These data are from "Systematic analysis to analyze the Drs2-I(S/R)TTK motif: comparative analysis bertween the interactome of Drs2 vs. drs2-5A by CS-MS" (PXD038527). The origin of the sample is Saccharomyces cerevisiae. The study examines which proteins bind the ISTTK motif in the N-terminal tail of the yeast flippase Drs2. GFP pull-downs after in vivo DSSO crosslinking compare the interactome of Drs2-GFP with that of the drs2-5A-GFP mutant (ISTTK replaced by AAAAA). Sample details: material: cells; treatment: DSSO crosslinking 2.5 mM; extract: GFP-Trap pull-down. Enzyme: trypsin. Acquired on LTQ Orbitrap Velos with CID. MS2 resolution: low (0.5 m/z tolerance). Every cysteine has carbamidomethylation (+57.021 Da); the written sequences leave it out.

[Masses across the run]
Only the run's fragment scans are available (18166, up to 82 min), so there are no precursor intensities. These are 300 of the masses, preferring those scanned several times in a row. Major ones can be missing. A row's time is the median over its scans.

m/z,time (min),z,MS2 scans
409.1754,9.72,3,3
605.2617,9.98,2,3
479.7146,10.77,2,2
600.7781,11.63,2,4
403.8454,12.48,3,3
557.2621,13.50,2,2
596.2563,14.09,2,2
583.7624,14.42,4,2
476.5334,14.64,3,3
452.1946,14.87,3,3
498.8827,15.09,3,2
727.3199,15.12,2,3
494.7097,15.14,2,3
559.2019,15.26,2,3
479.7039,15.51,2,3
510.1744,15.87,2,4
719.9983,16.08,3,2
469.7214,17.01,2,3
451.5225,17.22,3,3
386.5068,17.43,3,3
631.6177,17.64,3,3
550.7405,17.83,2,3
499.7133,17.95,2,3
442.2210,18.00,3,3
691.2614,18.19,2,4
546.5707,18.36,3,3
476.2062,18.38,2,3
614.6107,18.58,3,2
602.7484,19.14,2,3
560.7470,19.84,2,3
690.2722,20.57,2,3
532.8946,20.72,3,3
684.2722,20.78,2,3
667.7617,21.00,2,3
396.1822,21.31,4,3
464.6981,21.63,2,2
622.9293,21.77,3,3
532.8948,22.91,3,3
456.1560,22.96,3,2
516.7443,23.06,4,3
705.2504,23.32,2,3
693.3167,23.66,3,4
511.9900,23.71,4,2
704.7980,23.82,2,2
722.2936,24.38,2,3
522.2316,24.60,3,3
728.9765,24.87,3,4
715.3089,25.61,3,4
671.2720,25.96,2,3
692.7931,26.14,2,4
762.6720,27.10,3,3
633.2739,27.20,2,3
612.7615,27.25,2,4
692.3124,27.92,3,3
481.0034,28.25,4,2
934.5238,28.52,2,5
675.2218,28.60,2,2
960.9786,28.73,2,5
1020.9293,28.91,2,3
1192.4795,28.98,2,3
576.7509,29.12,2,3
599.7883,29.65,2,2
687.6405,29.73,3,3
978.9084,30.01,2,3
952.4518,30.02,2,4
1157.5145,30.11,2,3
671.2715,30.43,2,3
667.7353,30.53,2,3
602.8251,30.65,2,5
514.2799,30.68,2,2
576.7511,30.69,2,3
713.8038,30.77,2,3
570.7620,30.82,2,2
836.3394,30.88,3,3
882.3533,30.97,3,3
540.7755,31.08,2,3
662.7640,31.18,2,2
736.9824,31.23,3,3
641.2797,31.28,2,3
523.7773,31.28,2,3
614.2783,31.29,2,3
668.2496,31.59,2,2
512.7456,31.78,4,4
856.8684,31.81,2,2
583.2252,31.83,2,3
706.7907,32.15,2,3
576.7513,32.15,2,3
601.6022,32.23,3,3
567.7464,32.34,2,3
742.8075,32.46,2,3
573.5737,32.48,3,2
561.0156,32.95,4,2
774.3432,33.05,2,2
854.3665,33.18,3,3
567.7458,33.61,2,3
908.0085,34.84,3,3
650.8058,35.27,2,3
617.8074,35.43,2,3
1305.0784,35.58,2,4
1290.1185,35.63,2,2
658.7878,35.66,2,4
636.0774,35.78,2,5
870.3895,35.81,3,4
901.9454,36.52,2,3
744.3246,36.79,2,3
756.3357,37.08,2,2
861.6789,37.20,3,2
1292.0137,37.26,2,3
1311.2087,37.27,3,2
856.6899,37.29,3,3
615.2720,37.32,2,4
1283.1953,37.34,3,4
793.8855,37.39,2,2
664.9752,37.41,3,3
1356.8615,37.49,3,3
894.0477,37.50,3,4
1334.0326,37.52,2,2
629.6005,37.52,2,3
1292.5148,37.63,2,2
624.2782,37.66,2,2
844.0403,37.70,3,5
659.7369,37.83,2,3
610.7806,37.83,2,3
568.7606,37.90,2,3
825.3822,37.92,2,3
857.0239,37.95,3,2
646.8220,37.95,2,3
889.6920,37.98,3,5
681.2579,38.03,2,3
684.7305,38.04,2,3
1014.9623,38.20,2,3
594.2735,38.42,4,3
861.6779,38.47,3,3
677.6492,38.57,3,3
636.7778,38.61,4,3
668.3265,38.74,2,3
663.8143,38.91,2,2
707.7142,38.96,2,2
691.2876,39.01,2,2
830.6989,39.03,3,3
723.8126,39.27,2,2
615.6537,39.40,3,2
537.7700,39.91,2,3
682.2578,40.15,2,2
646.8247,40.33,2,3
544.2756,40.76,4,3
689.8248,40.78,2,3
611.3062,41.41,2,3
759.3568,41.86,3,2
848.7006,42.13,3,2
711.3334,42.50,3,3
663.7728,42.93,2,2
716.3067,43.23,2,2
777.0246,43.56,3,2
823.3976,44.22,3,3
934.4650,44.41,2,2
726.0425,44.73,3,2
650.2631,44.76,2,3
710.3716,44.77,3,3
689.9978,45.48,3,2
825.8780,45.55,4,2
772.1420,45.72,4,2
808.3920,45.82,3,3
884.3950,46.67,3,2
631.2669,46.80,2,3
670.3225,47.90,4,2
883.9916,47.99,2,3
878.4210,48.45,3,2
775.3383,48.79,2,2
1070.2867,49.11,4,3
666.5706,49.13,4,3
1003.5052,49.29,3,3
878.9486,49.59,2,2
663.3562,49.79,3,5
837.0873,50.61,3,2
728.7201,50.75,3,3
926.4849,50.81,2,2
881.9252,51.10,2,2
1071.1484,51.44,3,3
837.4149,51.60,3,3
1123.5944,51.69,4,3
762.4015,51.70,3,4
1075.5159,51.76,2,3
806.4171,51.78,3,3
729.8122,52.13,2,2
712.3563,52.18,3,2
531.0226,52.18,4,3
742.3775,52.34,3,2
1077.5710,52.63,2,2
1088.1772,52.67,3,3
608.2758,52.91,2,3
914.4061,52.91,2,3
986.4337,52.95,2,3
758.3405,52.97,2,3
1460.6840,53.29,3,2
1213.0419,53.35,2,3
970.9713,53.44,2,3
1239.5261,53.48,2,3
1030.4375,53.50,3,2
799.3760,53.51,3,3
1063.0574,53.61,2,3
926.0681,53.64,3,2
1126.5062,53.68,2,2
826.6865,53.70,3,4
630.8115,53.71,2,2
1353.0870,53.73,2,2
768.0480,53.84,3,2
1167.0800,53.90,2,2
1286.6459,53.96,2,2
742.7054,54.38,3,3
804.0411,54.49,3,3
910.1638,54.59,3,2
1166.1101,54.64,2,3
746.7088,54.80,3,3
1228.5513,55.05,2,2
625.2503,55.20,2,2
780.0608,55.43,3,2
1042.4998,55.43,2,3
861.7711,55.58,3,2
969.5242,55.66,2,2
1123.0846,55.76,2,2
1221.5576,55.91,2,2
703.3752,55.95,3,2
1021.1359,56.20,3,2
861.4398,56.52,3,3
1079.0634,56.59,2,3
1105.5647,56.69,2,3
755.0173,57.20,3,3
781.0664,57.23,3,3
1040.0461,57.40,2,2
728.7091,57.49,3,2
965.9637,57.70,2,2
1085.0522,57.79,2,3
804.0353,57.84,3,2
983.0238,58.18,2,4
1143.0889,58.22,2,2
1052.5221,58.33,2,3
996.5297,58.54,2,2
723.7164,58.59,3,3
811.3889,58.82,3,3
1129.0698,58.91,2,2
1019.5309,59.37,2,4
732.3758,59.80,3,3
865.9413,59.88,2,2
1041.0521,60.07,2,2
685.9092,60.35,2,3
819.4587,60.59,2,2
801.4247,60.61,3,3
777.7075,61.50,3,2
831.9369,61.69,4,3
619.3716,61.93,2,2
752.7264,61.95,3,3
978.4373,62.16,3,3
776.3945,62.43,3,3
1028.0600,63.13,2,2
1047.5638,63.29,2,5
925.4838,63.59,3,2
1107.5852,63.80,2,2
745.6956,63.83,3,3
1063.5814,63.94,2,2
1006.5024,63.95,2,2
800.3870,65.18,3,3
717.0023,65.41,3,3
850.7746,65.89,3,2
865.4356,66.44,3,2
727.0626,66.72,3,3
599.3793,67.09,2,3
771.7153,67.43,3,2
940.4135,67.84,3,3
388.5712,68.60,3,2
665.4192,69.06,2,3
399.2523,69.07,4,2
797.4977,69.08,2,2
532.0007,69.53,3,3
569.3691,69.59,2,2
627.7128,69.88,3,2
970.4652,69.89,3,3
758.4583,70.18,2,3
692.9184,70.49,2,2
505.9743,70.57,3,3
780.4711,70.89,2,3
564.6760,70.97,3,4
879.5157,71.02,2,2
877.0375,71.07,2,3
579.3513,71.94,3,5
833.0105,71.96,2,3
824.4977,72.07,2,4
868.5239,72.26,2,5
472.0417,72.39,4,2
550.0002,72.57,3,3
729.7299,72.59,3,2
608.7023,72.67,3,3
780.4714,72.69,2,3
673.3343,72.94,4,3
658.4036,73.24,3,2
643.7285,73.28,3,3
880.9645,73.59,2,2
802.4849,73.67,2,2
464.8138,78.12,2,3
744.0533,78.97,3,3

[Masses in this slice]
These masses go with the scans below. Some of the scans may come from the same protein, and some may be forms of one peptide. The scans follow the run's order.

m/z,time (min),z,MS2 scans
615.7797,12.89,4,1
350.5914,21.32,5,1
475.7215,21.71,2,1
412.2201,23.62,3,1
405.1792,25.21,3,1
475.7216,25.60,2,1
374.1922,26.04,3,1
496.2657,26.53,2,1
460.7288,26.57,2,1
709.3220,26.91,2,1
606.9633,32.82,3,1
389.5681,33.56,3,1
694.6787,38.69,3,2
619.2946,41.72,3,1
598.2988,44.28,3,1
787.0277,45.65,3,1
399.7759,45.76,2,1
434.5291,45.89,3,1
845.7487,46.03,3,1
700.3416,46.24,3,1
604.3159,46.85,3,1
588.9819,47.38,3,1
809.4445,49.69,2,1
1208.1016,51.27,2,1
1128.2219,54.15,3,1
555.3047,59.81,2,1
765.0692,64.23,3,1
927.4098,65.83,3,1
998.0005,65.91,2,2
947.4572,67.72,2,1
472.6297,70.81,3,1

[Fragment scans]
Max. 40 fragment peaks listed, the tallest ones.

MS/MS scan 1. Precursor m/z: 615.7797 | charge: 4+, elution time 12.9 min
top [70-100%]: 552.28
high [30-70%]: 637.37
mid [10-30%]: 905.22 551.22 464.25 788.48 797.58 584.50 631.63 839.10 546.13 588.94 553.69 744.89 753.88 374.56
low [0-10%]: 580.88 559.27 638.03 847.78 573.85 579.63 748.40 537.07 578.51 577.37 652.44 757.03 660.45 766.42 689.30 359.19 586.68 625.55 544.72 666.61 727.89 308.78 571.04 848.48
Interpreted peaks:
464.25 y_4
551.22 y_5 +S
652.44 y_6 +T
766.42 y_7 +N
580.88 b_12²⁺
753.88 b_16²⁺
797.58 b_17²⁺ +S
847.78 b_18²⁺ +T
905.22 b_19²⁺ +N
637.37 b_20³⁺ +T
744.89 b_16-H2O²⁺
788.48 b_17-H2O²⁺
839.10 b_18-H2O²⁺
Putative IDs:
* SSSPHSQAPSGHTASSSTNTSSTTR	90%
From: E3 ubiquitin-protein ligase RSP5 (RSP5, P39940)

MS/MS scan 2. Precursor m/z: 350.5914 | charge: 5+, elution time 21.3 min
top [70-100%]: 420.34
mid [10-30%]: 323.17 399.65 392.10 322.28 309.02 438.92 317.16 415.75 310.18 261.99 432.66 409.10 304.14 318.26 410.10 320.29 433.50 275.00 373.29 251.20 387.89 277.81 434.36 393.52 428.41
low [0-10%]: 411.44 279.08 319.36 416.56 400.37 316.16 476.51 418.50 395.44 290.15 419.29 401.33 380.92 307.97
Interpreted peaks:
322.28 b_3 +ALH
Putative IDs:
* ALHISGNKPESNPEKK	95%
From: Inactive metallocarboxypeptidase ECM14 (ECM14, P38836)

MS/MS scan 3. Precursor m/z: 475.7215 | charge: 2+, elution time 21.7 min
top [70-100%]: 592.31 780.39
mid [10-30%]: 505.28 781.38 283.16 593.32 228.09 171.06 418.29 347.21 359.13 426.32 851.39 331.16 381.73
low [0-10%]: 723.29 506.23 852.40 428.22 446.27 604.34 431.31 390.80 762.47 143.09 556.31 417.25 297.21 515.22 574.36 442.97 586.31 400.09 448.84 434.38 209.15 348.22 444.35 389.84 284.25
Interpreted peaks:
418.29 y_3 +KDR
505.28 y_4 +S
446.27 b_4
331.16 b_6²⁺ +SK
428.22 b_4-H2O
515.22 b_5-H2O
506.23 y_4 13C
Putative IDs:
* [Acetyl]-MSANSKDR	90%
From: LSM1-LSM7 complex subunit LSM1 (LSM1, P47017)

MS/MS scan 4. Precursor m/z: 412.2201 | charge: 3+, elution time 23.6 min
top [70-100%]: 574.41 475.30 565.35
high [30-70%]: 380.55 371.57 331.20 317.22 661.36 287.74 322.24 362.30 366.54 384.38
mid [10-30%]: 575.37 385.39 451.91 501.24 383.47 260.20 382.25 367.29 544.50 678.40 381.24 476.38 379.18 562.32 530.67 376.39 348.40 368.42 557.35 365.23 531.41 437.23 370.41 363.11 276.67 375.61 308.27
Interpreted peaks:
362.30 y_3 +SQK
475.30 y_4 +I
574.41 y_5 +V
287.74 y_5²⁺
562.32 b_5
661.36 b_6 +V
331.20 b_6²⁺
380.55 b_7²⁺ +V
437.23 b_8²⁺ +I
476.38 y_4 13C
575.37 y_5 13C
Putative IDs:
* GKDCTVVISQK	98%
From: Proteasome subunit alpha type-1 (SCL1, P21243)

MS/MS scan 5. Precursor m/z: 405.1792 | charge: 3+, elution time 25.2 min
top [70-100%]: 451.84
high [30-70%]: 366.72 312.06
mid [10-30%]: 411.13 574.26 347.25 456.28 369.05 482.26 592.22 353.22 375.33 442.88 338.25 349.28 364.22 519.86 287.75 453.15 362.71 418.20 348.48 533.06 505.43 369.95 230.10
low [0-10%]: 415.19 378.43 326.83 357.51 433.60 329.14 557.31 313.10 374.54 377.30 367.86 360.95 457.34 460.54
Interpreted peaks: no ion series assigned
Putative IDs: unidentified

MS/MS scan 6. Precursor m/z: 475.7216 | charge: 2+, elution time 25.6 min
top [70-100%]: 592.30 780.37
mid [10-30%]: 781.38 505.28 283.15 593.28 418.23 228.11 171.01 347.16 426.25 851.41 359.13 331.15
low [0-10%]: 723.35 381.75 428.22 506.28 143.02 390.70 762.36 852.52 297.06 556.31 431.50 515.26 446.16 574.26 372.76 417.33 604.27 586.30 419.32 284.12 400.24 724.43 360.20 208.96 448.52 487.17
The same precursor as scan 3, but 4 min later. The peaks in common include that scan's b_4, b_6²⁺, y_3 and y_4.
Interpreted peaks:
418.23 y_3 +KDR
505.28 y_4 +S
446.16 b_4
331.15 b_6²⁺ +SK
400.24 y_3-H2O
487.17 y_4-H2O
428.22 b_4-H2O
515.26 b_5-H2O
419.32 y_3 13C
506.28 y_4 13C
Putative IDs:
* [Acetyl]-MSANSKDR	90%
From: LSM1-LSM7 complex subunit LSM1 (LSM1, P47017)

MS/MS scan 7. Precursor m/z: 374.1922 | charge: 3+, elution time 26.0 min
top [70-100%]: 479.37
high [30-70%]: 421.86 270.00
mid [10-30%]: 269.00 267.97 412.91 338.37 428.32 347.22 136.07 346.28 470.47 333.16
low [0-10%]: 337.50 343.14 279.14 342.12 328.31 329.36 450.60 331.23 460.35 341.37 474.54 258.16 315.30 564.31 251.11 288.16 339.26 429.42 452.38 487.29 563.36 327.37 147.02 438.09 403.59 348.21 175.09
Interpreted peaks:
147.02 y_1 +K
331.23 y_3 +LA
428.32 y_4 +P
421.86 y_7²⁺ +ERE
479.37 y_8²⁺ +D
279.14 b_2 +YD
564.31 b_4 +ER
347.22 b_5²⁺ +E
452.38 b_7²⁺ +PL
412.91 y_7-H2O²⁺
470.47 y_8-H2O²⁺
338.37 b_5-H2O²⁺
251.11 a_2
136.07 Imm-Y
429.42 y_4 13C
Putative IDs:
* YDEREPLAK	99%
From: Intermembrane lipid transfer protein VPS13 (VPS13, Q07878)

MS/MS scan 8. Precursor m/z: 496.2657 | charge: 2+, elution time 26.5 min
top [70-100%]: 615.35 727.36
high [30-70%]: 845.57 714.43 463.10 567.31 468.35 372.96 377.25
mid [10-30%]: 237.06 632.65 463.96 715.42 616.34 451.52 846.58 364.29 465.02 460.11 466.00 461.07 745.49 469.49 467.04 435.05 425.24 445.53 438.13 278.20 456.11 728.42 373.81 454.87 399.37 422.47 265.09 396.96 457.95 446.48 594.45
Interpreted peaks:
278.20 y_2 +MK
377.25 y_3 +V
399.37 b_3 +RIE
615.35 b_5 +TD
714.43 b_6 +V
845.57 b_7 +M
616.34 b_5 13C
715.42 b_6 13C
846.58 b_7 13C
Putative IDs:
* RIETDVMK	95%
From: Ubiquitin-conjugating enzyme E2-24 kDa (UBC8, P28263)

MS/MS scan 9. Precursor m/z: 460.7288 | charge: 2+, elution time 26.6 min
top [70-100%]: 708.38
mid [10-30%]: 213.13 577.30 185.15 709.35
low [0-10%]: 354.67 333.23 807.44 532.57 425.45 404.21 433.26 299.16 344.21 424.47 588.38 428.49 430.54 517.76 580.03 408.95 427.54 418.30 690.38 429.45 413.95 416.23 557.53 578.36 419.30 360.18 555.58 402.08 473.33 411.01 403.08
Interpreted peaks:
333.23 y_3 +GTR
577.30 y_5 +ED
708.38 y_6 +M
354.67 y_6²⁺
807.44 y_7 +V
404.21 y_7²⁺
213.13 b_2 +IV
344.21 b_3 +M
185.15 a_2
578.36 y_5 13C
709.35 y_6 13C
Putative IDs:
* IVMEDGTR	99%
From: 1,3-beta-glucan synthase component GSC2 (GSC2, P40989)

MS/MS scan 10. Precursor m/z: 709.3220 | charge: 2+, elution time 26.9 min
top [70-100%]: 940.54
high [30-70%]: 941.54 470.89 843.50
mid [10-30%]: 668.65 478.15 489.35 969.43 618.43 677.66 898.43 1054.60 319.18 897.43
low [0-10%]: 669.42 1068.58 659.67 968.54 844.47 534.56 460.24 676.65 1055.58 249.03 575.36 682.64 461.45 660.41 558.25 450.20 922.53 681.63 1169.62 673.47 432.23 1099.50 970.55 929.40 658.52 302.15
Interpreted peaks:
319.18 y_3 +SGR
432.23 y_4 +L
489.35 y_5 +G
618.43 y_6 +E
843.50 y_8 +PQ
940.54 y_9 +P
470.89 y_9²⁺
1054.60 y_10 +N
249.03 b_2 +M[Oxidation]T
478.15 b_4 +DN
575.36 b_5 +P
929.40 b_8 +PQE
1099.50 b_10 +GL
302.15 y_3-NH3
922.53 y_9-H2O
460.24 b_4-H2O
558.25 b_5-NH3
968.54 b_9-H2O
969.43 b_9-NH3
450.20 a_4
844.47 y_8 13C
941.54 y_9 13C
970.55 b_9-NH3 13C
1055.58 y_10 13C
Putative IDs:
* M[Oxidation]TDNPPQEGLSGR	99%
From: Mitochondrial FAD-linked sulfhydryl oxidase ERV1 (ERV1, P27882)

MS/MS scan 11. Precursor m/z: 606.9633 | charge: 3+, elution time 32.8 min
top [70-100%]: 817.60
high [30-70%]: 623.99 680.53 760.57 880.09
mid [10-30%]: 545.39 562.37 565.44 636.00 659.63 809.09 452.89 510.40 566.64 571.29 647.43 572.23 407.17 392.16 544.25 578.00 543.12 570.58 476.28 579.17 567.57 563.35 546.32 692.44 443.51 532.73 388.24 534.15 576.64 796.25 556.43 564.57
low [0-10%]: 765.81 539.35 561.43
Interpreted peaks:
476.28 y_4
647.43 y_6 +GN
452.89 y_8²⁺ +EK
510.40 y_9²⁺ +D
623.99 y_11²⁺ +NL
680.53 y_12²⁺ +I
760.57 y_13²⁺ +C
817.60 y_14²⁺ +N
Putative IDs:
* ANNCINLDEKGNVTTR	99%
From: Inositol-3-phosphate synthase (INO1, P11986)

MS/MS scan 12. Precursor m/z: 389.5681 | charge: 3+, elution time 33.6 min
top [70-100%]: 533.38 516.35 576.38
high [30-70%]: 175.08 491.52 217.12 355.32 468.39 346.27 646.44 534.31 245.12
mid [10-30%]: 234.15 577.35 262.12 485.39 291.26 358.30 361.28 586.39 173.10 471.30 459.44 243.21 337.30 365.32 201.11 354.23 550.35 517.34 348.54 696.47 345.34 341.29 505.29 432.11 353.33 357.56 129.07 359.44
Interpreted peaks:
355.32 y_3 +HAK
468.39 y_4 +L
291.26 y_5²⁺ +I
696.47 y_6 +D
491.52 y_9²⁺ +ATI
358.30 b_4
471.30 b_5 +I
586.39 b_6 +D
337.30 y_3-H2O
Putative IDs:
* GKATIDILHAK	99%
From: Protein ERP1 (ERP1, Q05359)

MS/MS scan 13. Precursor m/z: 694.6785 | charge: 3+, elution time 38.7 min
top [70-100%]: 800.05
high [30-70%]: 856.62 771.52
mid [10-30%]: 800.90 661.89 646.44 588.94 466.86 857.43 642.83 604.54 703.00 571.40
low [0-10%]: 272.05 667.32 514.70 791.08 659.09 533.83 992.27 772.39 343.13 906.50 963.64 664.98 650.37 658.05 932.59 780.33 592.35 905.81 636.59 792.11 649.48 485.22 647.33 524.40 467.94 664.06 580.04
Interpreted peaks:
485.22 y_4
932.59 y_9
466.86 y_9²⁺
524.40 y_10²⁺ +D
588.94 y_11²⁺ +E
646.44 y_12²⁺ +D
703.00 y_13²⁺ +L
771.52 y_14²⁺ +H
800.05 y_15²⁺ +G
856.62 y_16²⁺ +L
571.40 y_16³⁺
963.64 y_18²⁺ +DV
642.83 y_18³⁺
272.05 y_2 or b_3
604.54 y_17³⁺ or b_18³⁺
661.89 b_13²⁺ or y_19³⁺
Putative IDs:
* VGDVLGHLDEDTATSSGRPR	99%
From: E3 ubiquitin-protein ligase RSP5 (RSP5, P39940)

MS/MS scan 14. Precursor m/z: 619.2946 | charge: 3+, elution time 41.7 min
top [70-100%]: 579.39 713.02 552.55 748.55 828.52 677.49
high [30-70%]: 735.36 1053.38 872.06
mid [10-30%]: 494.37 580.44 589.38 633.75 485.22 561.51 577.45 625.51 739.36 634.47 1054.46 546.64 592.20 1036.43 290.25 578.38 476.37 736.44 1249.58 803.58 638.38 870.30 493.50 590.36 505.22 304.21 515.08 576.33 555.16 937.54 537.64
Interpreted peaks:
937.54 y_9
1249.58 y_12 +KIA
625.51 y_12²⁺
872.06 y_16²⁺
561.51 b_10²⁺
713.02 b_13²⁺ +FGV
589.38 b_5-H2O
735.36 y_7 or b_6
590.36 b_5-H2O 13C
Putative IDs:
* LGCFEKIASDFGVLNDA	30%
* something unlisted	70%
From: ATP synthase subunit 5, mitochondrial (ATP5, P09457), if the peptide is right

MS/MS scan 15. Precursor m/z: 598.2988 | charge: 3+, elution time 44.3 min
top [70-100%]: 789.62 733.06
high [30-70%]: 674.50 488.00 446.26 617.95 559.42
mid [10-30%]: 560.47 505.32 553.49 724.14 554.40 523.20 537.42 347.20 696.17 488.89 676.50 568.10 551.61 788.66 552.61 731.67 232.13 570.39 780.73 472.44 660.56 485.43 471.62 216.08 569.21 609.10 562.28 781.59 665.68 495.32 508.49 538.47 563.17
Interpreted peaks:
232.13 y_2 +GR
347.20 y_3 +D
446.26 y_4 +V
559.42 y_5 +L
676.50 y_11²⁺
733.06 y_12²⁺ +I
789.62 y_13²⁺ +I
216.08 b_2 +TN
617.95 b_10²⁺
570.39 a_5
674.50 b_11²⁺ or y_6
Putative IDs:
* TNIIRDYNEDLVDGR	99%
From: Squalene synthase ERG9 (ERG9, P29704)

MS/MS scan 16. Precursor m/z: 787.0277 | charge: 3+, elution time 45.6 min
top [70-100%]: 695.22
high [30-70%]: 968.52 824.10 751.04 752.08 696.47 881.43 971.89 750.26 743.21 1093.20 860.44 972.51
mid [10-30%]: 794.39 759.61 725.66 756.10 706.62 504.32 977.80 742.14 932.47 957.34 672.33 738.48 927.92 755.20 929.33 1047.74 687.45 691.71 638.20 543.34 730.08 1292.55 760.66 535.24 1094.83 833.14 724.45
Interpreted peaks:
535.24 y_4
695.22 y_5 +C
794.39 y_6 +V
881.43 y_7 +S
968.52 y_8 +S
750.26 y_14²⁺
971.89 y_19²⁺
860.44 b_9
1292.55 b_14
696.47 b_15²⁺ +V
833.14 b_18²⁺ +SSV
977.80 b_20²⁺ +CE
1093.20 b_22²⁺ +CA
687.45 b_15-H2O²⁺
824.10 b_18-H2O²⁺
504.32 a_5
Putative IDs:
* AVFVN[Deamidated]GGTISSNSGVSSVCECAR	80%
* something unlisted	20%
From: Translation initiation factor eIF2B subunit beta (GCD7, P32502), if the peptide is right

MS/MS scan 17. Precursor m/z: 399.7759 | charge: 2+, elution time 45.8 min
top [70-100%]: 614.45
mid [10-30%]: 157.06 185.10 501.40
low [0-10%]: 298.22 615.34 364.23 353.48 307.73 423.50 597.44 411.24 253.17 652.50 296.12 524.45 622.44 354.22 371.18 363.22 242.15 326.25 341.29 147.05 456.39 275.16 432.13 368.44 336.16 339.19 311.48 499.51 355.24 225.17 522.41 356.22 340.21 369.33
Interpreted peaks:
501.40 y_4
614.45 y_5 +L
307.73 y_5²⁺
364.23 y_6²⁺ +I
185.10 b_2 +AI
298.22 b_3 +L
411.24 b_4 +L
524.45 b_5 +L
652.50 b_6 +Q
597.44 y_5-NH3
157.06 a_2
615.34 y_5 13C
Putative IDs:
* AILLLQK	99%
From: Recyclin-1 (RCY1, P39531)

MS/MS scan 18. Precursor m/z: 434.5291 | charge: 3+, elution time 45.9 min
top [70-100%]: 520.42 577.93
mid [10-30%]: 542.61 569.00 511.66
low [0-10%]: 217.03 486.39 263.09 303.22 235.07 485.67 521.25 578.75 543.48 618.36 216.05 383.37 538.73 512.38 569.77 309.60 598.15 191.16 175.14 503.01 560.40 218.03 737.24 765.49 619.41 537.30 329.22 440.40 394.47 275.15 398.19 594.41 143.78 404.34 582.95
Interpreted peaks:
303.22 y_2 +KR
217.03 y_3²⁺ +E
618.36 y_4 +W
383.37 y_5²⁺ +F
520.42 y_7²⁺ +CN
577.93 y_8²⁺ +D
263.09 b_2 +FD
569.00 y_8-H2O²⁺
235.07 a_2
511.66 y_7-H2O²⁺ or y_7-NH3²⁺
619.41 y_4 13C
Putative IDs:
* FDCNFWEKR	99%
From: Mitochondrial FAD-linked sulfhydryl oxidase ERV1 (ERV1, P27882)

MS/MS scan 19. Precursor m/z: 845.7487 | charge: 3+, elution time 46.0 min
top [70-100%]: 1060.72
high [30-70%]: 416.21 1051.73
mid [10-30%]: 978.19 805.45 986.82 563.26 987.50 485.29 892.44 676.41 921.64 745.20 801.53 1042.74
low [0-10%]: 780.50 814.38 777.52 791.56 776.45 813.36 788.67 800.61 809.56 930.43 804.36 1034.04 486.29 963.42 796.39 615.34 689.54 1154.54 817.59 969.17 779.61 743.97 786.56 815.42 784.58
Interpreted peaks:
416.21 y_4
563.26 y_5 +M[Oxidation]
676.41 y_6 +L
805.45 y_7 +E
892.44 y_8 +S
963.42 y_9 +A
930.43 b_20²⁺
1060.72 b_22²⁺ +LM[Oxidation]
921.64 b_20-H2O²⁺
978.19 b_21-H2O²⁺
1051.73 b_22-H2O²⁺
Putative IDs:
* NLSSN[Deamidated]GKLAGTGALTGEASELM[Oxidation]PGSR	70%
* N[Deamidated]LSSNGKLAGTGALTGEASELM[Oxidation]PGSR	10%
* something unlisted	20%
Same sequence; the site is what is uncertain.
From: Mitochondrial FAD-linked sulfhydryl oxidase ERV1 (ERV1, P27882)

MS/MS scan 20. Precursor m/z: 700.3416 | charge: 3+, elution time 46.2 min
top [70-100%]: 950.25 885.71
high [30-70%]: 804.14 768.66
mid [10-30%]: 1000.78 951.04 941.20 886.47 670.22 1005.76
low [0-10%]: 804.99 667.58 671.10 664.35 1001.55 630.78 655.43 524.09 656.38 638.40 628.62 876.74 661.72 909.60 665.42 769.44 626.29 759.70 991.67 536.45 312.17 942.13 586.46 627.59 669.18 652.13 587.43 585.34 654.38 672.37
Interpreted peaks:
909.60 y_8
768.66 y_13²⁺
804.14 y_14²⁺ +A
885.71 y_15²⁺ +Y
950.25 y_16²⁺ +E
1000.78 y_17²⁺ +T
312.17 b_3-H2O
941.20 y_16-H2O²⁺ or b_16²⁺
Putative IDs:
* VTEYACDTIHSNYLTIAK	99%
From: Ubiquitin carboxyl-terminal hydrolase 14 (UBP14, P38237)

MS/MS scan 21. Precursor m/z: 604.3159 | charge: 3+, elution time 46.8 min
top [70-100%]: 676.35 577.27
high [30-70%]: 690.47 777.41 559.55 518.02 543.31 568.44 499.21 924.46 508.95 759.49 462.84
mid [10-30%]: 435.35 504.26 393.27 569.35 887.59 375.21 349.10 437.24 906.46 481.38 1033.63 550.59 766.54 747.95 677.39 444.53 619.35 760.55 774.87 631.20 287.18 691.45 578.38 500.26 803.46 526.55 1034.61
Interpreted peaks:
375.21 y_3 +LSR
504.26 y_4 +E
619.35 y_5 +D
676.35 y_6 +G
777.41 y_7 +T
924.46 y_8 +F
462.84 y_8²⁺
759.49 b_7
887.59 b_8 +Q
444.53 b_8²⁺
518.02 b_9²⁺ +F
568.44 b_10²⁺ +T
906.46 y_8-H2O
435.35 b_8-H2O²⁺
508.95 b_9-H2O²⁺
559.55 b_10-H2O²⁺
766.54 b_14-H2O²⁺
677.39 y_6 13C
760.55 b_7 13C
Putative IDs:
* YGTKPLVQFTGDELSR	90%
From: Uncharacterized protein YMR209C (YMR209C, Q03648)

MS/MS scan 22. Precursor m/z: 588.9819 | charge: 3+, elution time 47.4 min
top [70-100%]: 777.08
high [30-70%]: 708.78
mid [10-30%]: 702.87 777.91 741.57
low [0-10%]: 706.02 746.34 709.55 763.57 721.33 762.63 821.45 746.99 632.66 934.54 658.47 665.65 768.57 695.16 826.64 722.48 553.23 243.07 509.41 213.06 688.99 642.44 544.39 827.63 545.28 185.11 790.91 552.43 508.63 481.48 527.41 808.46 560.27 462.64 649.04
Interpreted peaks:
721.33 y_6
649.04 y_11²⁺
706.02 y_12²⁺ +N
741.57 y_13²⁺ +A
777.08 y_14²⁺ +A
826.64 y_15²⁺ +V
213.06 b_2 +LV
553.23 b_6-NH3
185.11 a_2
Putative IDs:
* LVAANTDEMVPHNLLK	90%
From: Trafficking protein particle complex III-specific subunit 85 (TRS85, P46944)

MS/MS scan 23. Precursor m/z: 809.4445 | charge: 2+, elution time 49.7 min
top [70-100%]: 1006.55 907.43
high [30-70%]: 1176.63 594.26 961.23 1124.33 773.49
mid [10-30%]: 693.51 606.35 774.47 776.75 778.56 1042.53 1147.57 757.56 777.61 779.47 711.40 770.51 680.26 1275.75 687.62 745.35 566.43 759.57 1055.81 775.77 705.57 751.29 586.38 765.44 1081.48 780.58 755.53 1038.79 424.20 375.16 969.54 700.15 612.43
Interpreted peaks:
375.16 y_3 +ISR
606.35 y_6 +GSS
907.43 y_9 +N[Deamidated]SV
1006.55 y_10 +V
1176.63 y_12 +GI
1275.75 y_13 +V
745.35 y_15²⁺ +LT
612.43 b_7
711.40 b_8 +V
424.20 b_5-H2O
594.26 b_7-H2O
693.51 b_8-H2O
Putative IDs:
* GALTVGIVN[Deamidated]SVGSSISR	98%
From: Glutamine--fructose-6-phosphate aminotransferase [isomerizing] (GFA1, P14742)

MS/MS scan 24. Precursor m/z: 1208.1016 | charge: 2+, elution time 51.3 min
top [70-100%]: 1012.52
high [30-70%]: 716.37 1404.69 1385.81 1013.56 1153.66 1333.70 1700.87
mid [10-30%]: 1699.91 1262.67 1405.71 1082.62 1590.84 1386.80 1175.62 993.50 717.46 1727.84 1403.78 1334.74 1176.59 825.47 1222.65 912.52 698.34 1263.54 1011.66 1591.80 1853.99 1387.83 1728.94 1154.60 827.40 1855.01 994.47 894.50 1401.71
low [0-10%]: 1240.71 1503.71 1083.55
Interpreted peaks:
716.37 y_6
1012.52 y_9 +PAQ
1175.62 y_10 +Y
1262.67 y_11 +S
1333.70 y_12 +A
1404.69 y_13 +A
1503.71 y_14 +V
1590.84 y_15 +S
1727.84 y_16 +H
825.47 b_7
912.52 b_8 +S
1011.66 b_9 +V
1082.62 b_10 +A
1153.66 b_11 +A
1240.71 b_12 +S
1403.78 b_13 +Y
1699.91 b_16 +PAQ
698.34 y_6-H2O
827.40 y_7-NH3
894.50 b_8-H2O
993.50 b_9-H2O
1222.65 b_12-H2O
1385.81 b_13-H2O
717.46 y_6 13C
994.47 b_9-H2O 13C
1013.56 y_9 13C
1083.55 b_10 13C
1154.60 b_11 13C
1176.59 y_10 13C
1263.54 y_11 13C
1334.74 y_12 13C
1386.80 b_13-H2O 13C
1405.71 y_13 13C
1591.80 y_15 13C
1700.87 b_16 13C
1728.94 y_16 13C
Putative IDs:
* SSWTLLHSVAASYPAQPTDQQK	90%
From: Mitochondrial FAD-linked sulfhydryl oxidase ERV1 (ERV1, P27882)

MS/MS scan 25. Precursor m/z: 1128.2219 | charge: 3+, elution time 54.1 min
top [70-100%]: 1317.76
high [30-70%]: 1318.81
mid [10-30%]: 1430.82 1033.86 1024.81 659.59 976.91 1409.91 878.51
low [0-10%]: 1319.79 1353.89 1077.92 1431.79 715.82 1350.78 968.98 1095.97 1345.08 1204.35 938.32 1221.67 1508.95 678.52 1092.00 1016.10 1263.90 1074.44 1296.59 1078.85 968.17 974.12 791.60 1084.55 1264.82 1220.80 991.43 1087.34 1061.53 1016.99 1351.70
Interpreted peaks:
678.52 y_6
791.60 y_7 +I
878.51 y_8 +S
1220.80 y_11 +NDL
1317.76 y_12 +P
659.59 y_12²⁺
1430.82 y_13 +L
938.32 y_17²⁺
1204.35 y_23²⁺
1077.92 b_9
1263.90 b_11 +DA
1350.78 b_12 +S
1508.95 b_14 +SA
1033.86 b_19²⁺
1024.81 b_19-H2O²⁺
976.91 b_18²⁺ or b_8
1409.91 b_26²⁺ or a_13
1078.85 b_9 13C
1264.82 b_11 13C
1318.81 y_12 13C
1351.70 b_12 13C
1431.79 y_13 13C
Putative IDs:
* IYNTLKDQTDASSASNNELPNDLSIITETSK	90%
From: Recyclin-1 (RCY1, P39531)

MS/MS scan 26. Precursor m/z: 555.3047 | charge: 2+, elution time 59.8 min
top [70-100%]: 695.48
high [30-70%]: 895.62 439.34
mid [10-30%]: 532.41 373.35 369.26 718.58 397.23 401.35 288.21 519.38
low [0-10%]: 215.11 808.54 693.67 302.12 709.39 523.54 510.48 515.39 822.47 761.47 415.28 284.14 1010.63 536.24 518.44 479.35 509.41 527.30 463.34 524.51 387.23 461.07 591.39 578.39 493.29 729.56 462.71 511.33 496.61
Interpreted peaks:
288.21 y_2 +LR
401.35 y_3 +L
532.41 y_4 +M
695.48 y_5 +Y
808.54 y_6 +L
895.62 y_7 +S
1010.63 y_8 +D
215.11 b_2 +VD
302.12 b_3 +S
415.28 b_4 +L
578.39 b_5 +Y
709.39 b_6 +M
822.47 b_7 +L
515.39 y_4-NH3
439.34 y_7-H2O²⁺
284.14 b_3-H2O
397.23 b_4-H2O
387.23 a_4
Putative IDs:
* VDSLYMLLR	99%
From: Trafficking protein particle complex III-specific subunit 85 (TRS85, P46944)

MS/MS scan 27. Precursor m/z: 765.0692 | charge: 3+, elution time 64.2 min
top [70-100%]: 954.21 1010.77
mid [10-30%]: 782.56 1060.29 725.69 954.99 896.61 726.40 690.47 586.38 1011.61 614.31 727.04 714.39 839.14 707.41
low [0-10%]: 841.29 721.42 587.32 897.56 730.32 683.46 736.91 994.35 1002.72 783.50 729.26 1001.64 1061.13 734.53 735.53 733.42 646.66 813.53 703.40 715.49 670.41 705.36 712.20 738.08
Interpreted peaks:
690.47 y_12²⁺
725.69 y_13²⁺ +A
782.56 y_14²⁺ +I
839.14 y_15²⁺ +I
896.61 y_16²⁺ +D
954.21 y_17²⁺ +D
1010.77 y_18²⁺ +I
1060.29 y_19²⁺ +V
707.41 y_19³⁺
730.32 b_7
Putative IDs:
* SSVIDDIIASNDILYNDKLGK	90%
From: Inositol-3-phosphate synthase (INO1, P11986)

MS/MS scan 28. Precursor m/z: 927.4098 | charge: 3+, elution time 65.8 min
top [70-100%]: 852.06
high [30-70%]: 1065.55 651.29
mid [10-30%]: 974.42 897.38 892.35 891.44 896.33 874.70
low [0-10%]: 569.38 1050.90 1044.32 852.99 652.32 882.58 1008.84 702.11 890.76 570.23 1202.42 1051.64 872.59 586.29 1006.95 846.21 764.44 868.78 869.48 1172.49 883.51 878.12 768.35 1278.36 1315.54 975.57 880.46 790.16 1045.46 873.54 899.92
Interpreted peaks:
651.29 y_5
764.44 y_6 +I
974.42 y_8 +PI
1006.95 y_17²⁺
768.35 b_6
897.38 b_7 +E
1044.32 b_8 +F
1202.42 b_10 +GT
1315.54 b_11 +L
1008.84 b_17²⁺
1065.55 b_18²⁺ +I
652.32 y_5 13C
975.57 y_8 13C
1045.46 b_8 13C
Putative IDs:
* EECADYEFGTLSDCEPIIPMYLK	90%
From: Asparagine synthetase [glutamine-hydrolyzing] 1 (ASN1, P49089)

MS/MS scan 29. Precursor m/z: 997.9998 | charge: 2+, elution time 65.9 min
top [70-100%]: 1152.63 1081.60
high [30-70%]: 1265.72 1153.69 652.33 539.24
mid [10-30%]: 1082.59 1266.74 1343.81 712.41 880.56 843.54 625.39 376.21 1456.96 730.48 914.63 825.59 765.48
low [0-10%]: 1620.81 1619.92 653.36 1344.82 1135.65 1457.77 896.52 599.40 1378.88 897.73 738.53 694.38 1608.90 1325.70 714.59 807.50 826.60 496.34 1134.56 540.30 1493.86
Interpreted peaks:
376.21 y_3 +NDK
539.24 y_4 +Y
652.33 y_5 +L
765.48 y_6 +I
880.56 y_7 +D
1081.60 y_9 +SN
1152.63 y_10 +A
1265.72 y_11 +I
1378.88 y_12 +I
1493.86 y_13 +D
1608.90 y_14 +D
730.48 b_7
843.54 b_8 +I
914.63 b_9 +A
1343.81 b_13
1456.96 b_14 +L
1619.92 b_15 +Y
1134.56 y_10-H2O
1135.65 y_10-NH3
738.53 y_13-H2O²⁺
599.40 b_6-H2O
712.41 b_7-H2O
825.59 b_8-H2O
896.52 b_9-H2O
1325.70 b_13-H2O
540.30 y_4 13C
653.36 y_5 13C
826.60 b_8-H2O 13C
1082.59 y_9 13C
1153.69 y_10 13C
1266.74 y_11 13C
1344.82 b_13 13C
1457.77 b_14 13C
1620.81 b_15 13C
Putative IDs:
* SSVIDDIIASNDILYNDK	99%
From: Inositol-3-phosphate synthase (INO1, P11986)

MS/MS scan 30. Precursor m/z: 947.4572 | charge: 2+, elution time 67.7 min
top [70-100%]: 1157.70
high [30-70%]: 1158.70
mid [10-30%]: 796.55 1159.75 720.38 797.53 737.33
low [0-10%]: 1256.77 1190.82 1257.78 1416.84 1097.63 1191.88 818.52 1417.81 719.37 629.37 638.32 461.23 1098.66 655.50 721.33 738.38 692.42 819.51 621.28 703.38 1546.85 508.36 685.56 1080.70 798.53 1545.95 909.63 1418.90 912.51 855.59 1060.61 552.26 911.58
Interpreted peaks:
508.36 y_4
655.50 y_5 +F
818.52 y_6 +Y
1060.61 y_8 +EL
1157.70 y_9 +P
1256.77 y_10 +V
1416.84 y_11 +C
1545.95 y_12 +E
638.32 b_5
737.33 b_6 +V
461.23 b_4-NH3
621.28 b_5-NH3
719.37 b_6-H2O
720.38 b_6-NH3
721.33 b_6-NH3 13C
738.38 b_6 13C
819.51 y_6 13C
1158.70 y_9 13C
1257.78 y_10 13C
1417.81 y_11 13C
1546.85 y_12 13C
Putative IDs:
* ANYECVPELYFTFIK	99%
From: Recyclin-1 (RCY1, P39531)

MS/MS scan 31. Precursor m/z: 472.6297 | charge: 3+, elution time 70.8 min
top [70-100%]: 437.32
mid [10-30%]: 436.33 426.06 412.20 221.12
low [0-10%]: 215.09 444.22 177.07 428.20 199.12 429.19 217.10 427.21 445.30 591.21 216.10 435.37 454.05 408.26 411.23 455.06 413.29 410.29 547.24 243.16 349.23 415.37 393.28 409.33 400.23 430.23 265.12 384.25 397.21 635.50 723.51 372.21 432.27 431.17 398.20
Interpreted peaks: no ion series assigned
Putative IDs: no peptide assigned

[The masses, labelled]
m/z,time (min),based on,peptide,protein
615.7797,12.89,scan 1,SSSPHSQAPSGHTASSSTNTSSTTR,RSP5
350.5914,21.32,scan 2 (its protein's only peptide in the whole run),ALHISGNKPESNPEKK,ECM14 (rests on one peptide)
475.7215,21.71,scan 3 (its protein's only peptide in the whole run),[Acetyl]-MSANSKDR,LSM1 (rests on one peptide)
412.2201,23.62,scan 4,GKDCTVVISQK,SCL1
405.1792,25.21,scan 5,no label,-
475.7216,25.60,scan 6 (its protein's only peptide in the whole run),[Acetyl]-MSANSKDR,LSM1 (rests on one peptide)
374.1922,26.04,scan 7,YDEREPLAK,VPS13
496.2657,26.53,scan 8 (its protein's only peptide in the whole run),RIETDVMK,UBC8 (rests on one peptide)
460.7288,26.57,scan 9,IVMEDGTR,GSC2
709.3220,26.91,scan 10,M[Oxidation]TDNPPQEGLSGR,ERV1
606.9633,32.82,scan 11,ANNCINLDEKGNVTTR,INO1
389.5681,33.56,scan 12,GKATIDILHAK,ERP1
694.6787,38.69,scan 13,VGDVLGHLDEDTATSSGRPR,RSP5
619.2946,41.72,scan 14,LGCFEKIASDFGVLNDA (only a guess),"ATP5, if the peptide is right"
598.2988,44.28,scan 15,TNIIRDYNEDLVDGR,ERG9
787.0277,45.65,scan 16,AVFVN[Deamidated]GGTISSNSGVSSVCECAR (uncertain),"GCD7, if the peptide is right"
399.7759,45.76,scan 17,AILLLQK,RCY1
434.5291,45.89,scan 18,FDCNFWEKR,ERV1
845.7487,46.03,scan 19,NLSSN[Deamidated]GKLAGTGALTGEASELM[Oxidation]PGSR (site uncertain),ERV1
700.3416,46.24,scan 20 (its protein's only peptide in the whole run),VTEYACDTIHSNYLTIAK,UBP14 (rests on one peptide)
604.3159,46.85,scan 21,YGTKPLVQFTGDELSR,YMR209C
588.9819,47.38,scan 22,LVAANTDEMVPHNLLK,TRS85
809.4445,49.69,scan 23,GALTVGIVN[Deamidated]SVGSSISR,GFA1
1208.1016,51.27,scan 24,SSWTLLHSVAASYPAQPTDQQK,ERV1
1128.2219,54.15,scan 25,IYNTLKDQTDASSASNNELPNDLSIITETSK,RCY1
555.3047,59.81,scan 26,VDSLYMLLR,TRS85
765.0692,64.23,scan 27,SSVIDDIIASNDILYNDKLGK,INO1
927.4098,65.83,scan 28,EECADYEFGTLSDCEPIIPMYLK,ASN1
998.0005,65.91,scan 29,SSVIDDIIASNDILYNDK,INO1
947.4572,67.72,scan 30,ANYECVPELYFTFIK,RCY1
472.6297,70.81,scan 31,no label,-

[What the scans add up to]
- Scans 1 and 13: 2 peptides of E3 ubiquitin-protein ligase RSP5 (RSP5, P39940). These scans cover residues 91-110 and 140-164 of its 809 residues.
- Scans 10, 18, 19 and 24: 4 peptides of Mitochondrial FAD-linked sulfhydryl oxidase ERV1 (ERV1, P27882). These scans cover residues 7-19, 52-77, 93-114 and 174-182 of its 189 residues.
- Scans 11, 27 and 29: 3 peptides of Inositol-3-phosphate synthase (INO1, P11986). These scans cover residues 199-214 and 374-394 of its 533 residues.
- Scans 17, 25 and 30: 3 peptides of Recyclin-1 (RCY1, P39531). These scans cover residues 312-326, 395-425 and 554-560 of its 840 residues.
- Scans 22 and 26: 2 peptides of Trafficking protein particle complex III-specific subunit 85 (TRS85, P46944). These scans cover residues 57-65 and 168-183 of its 698 residues.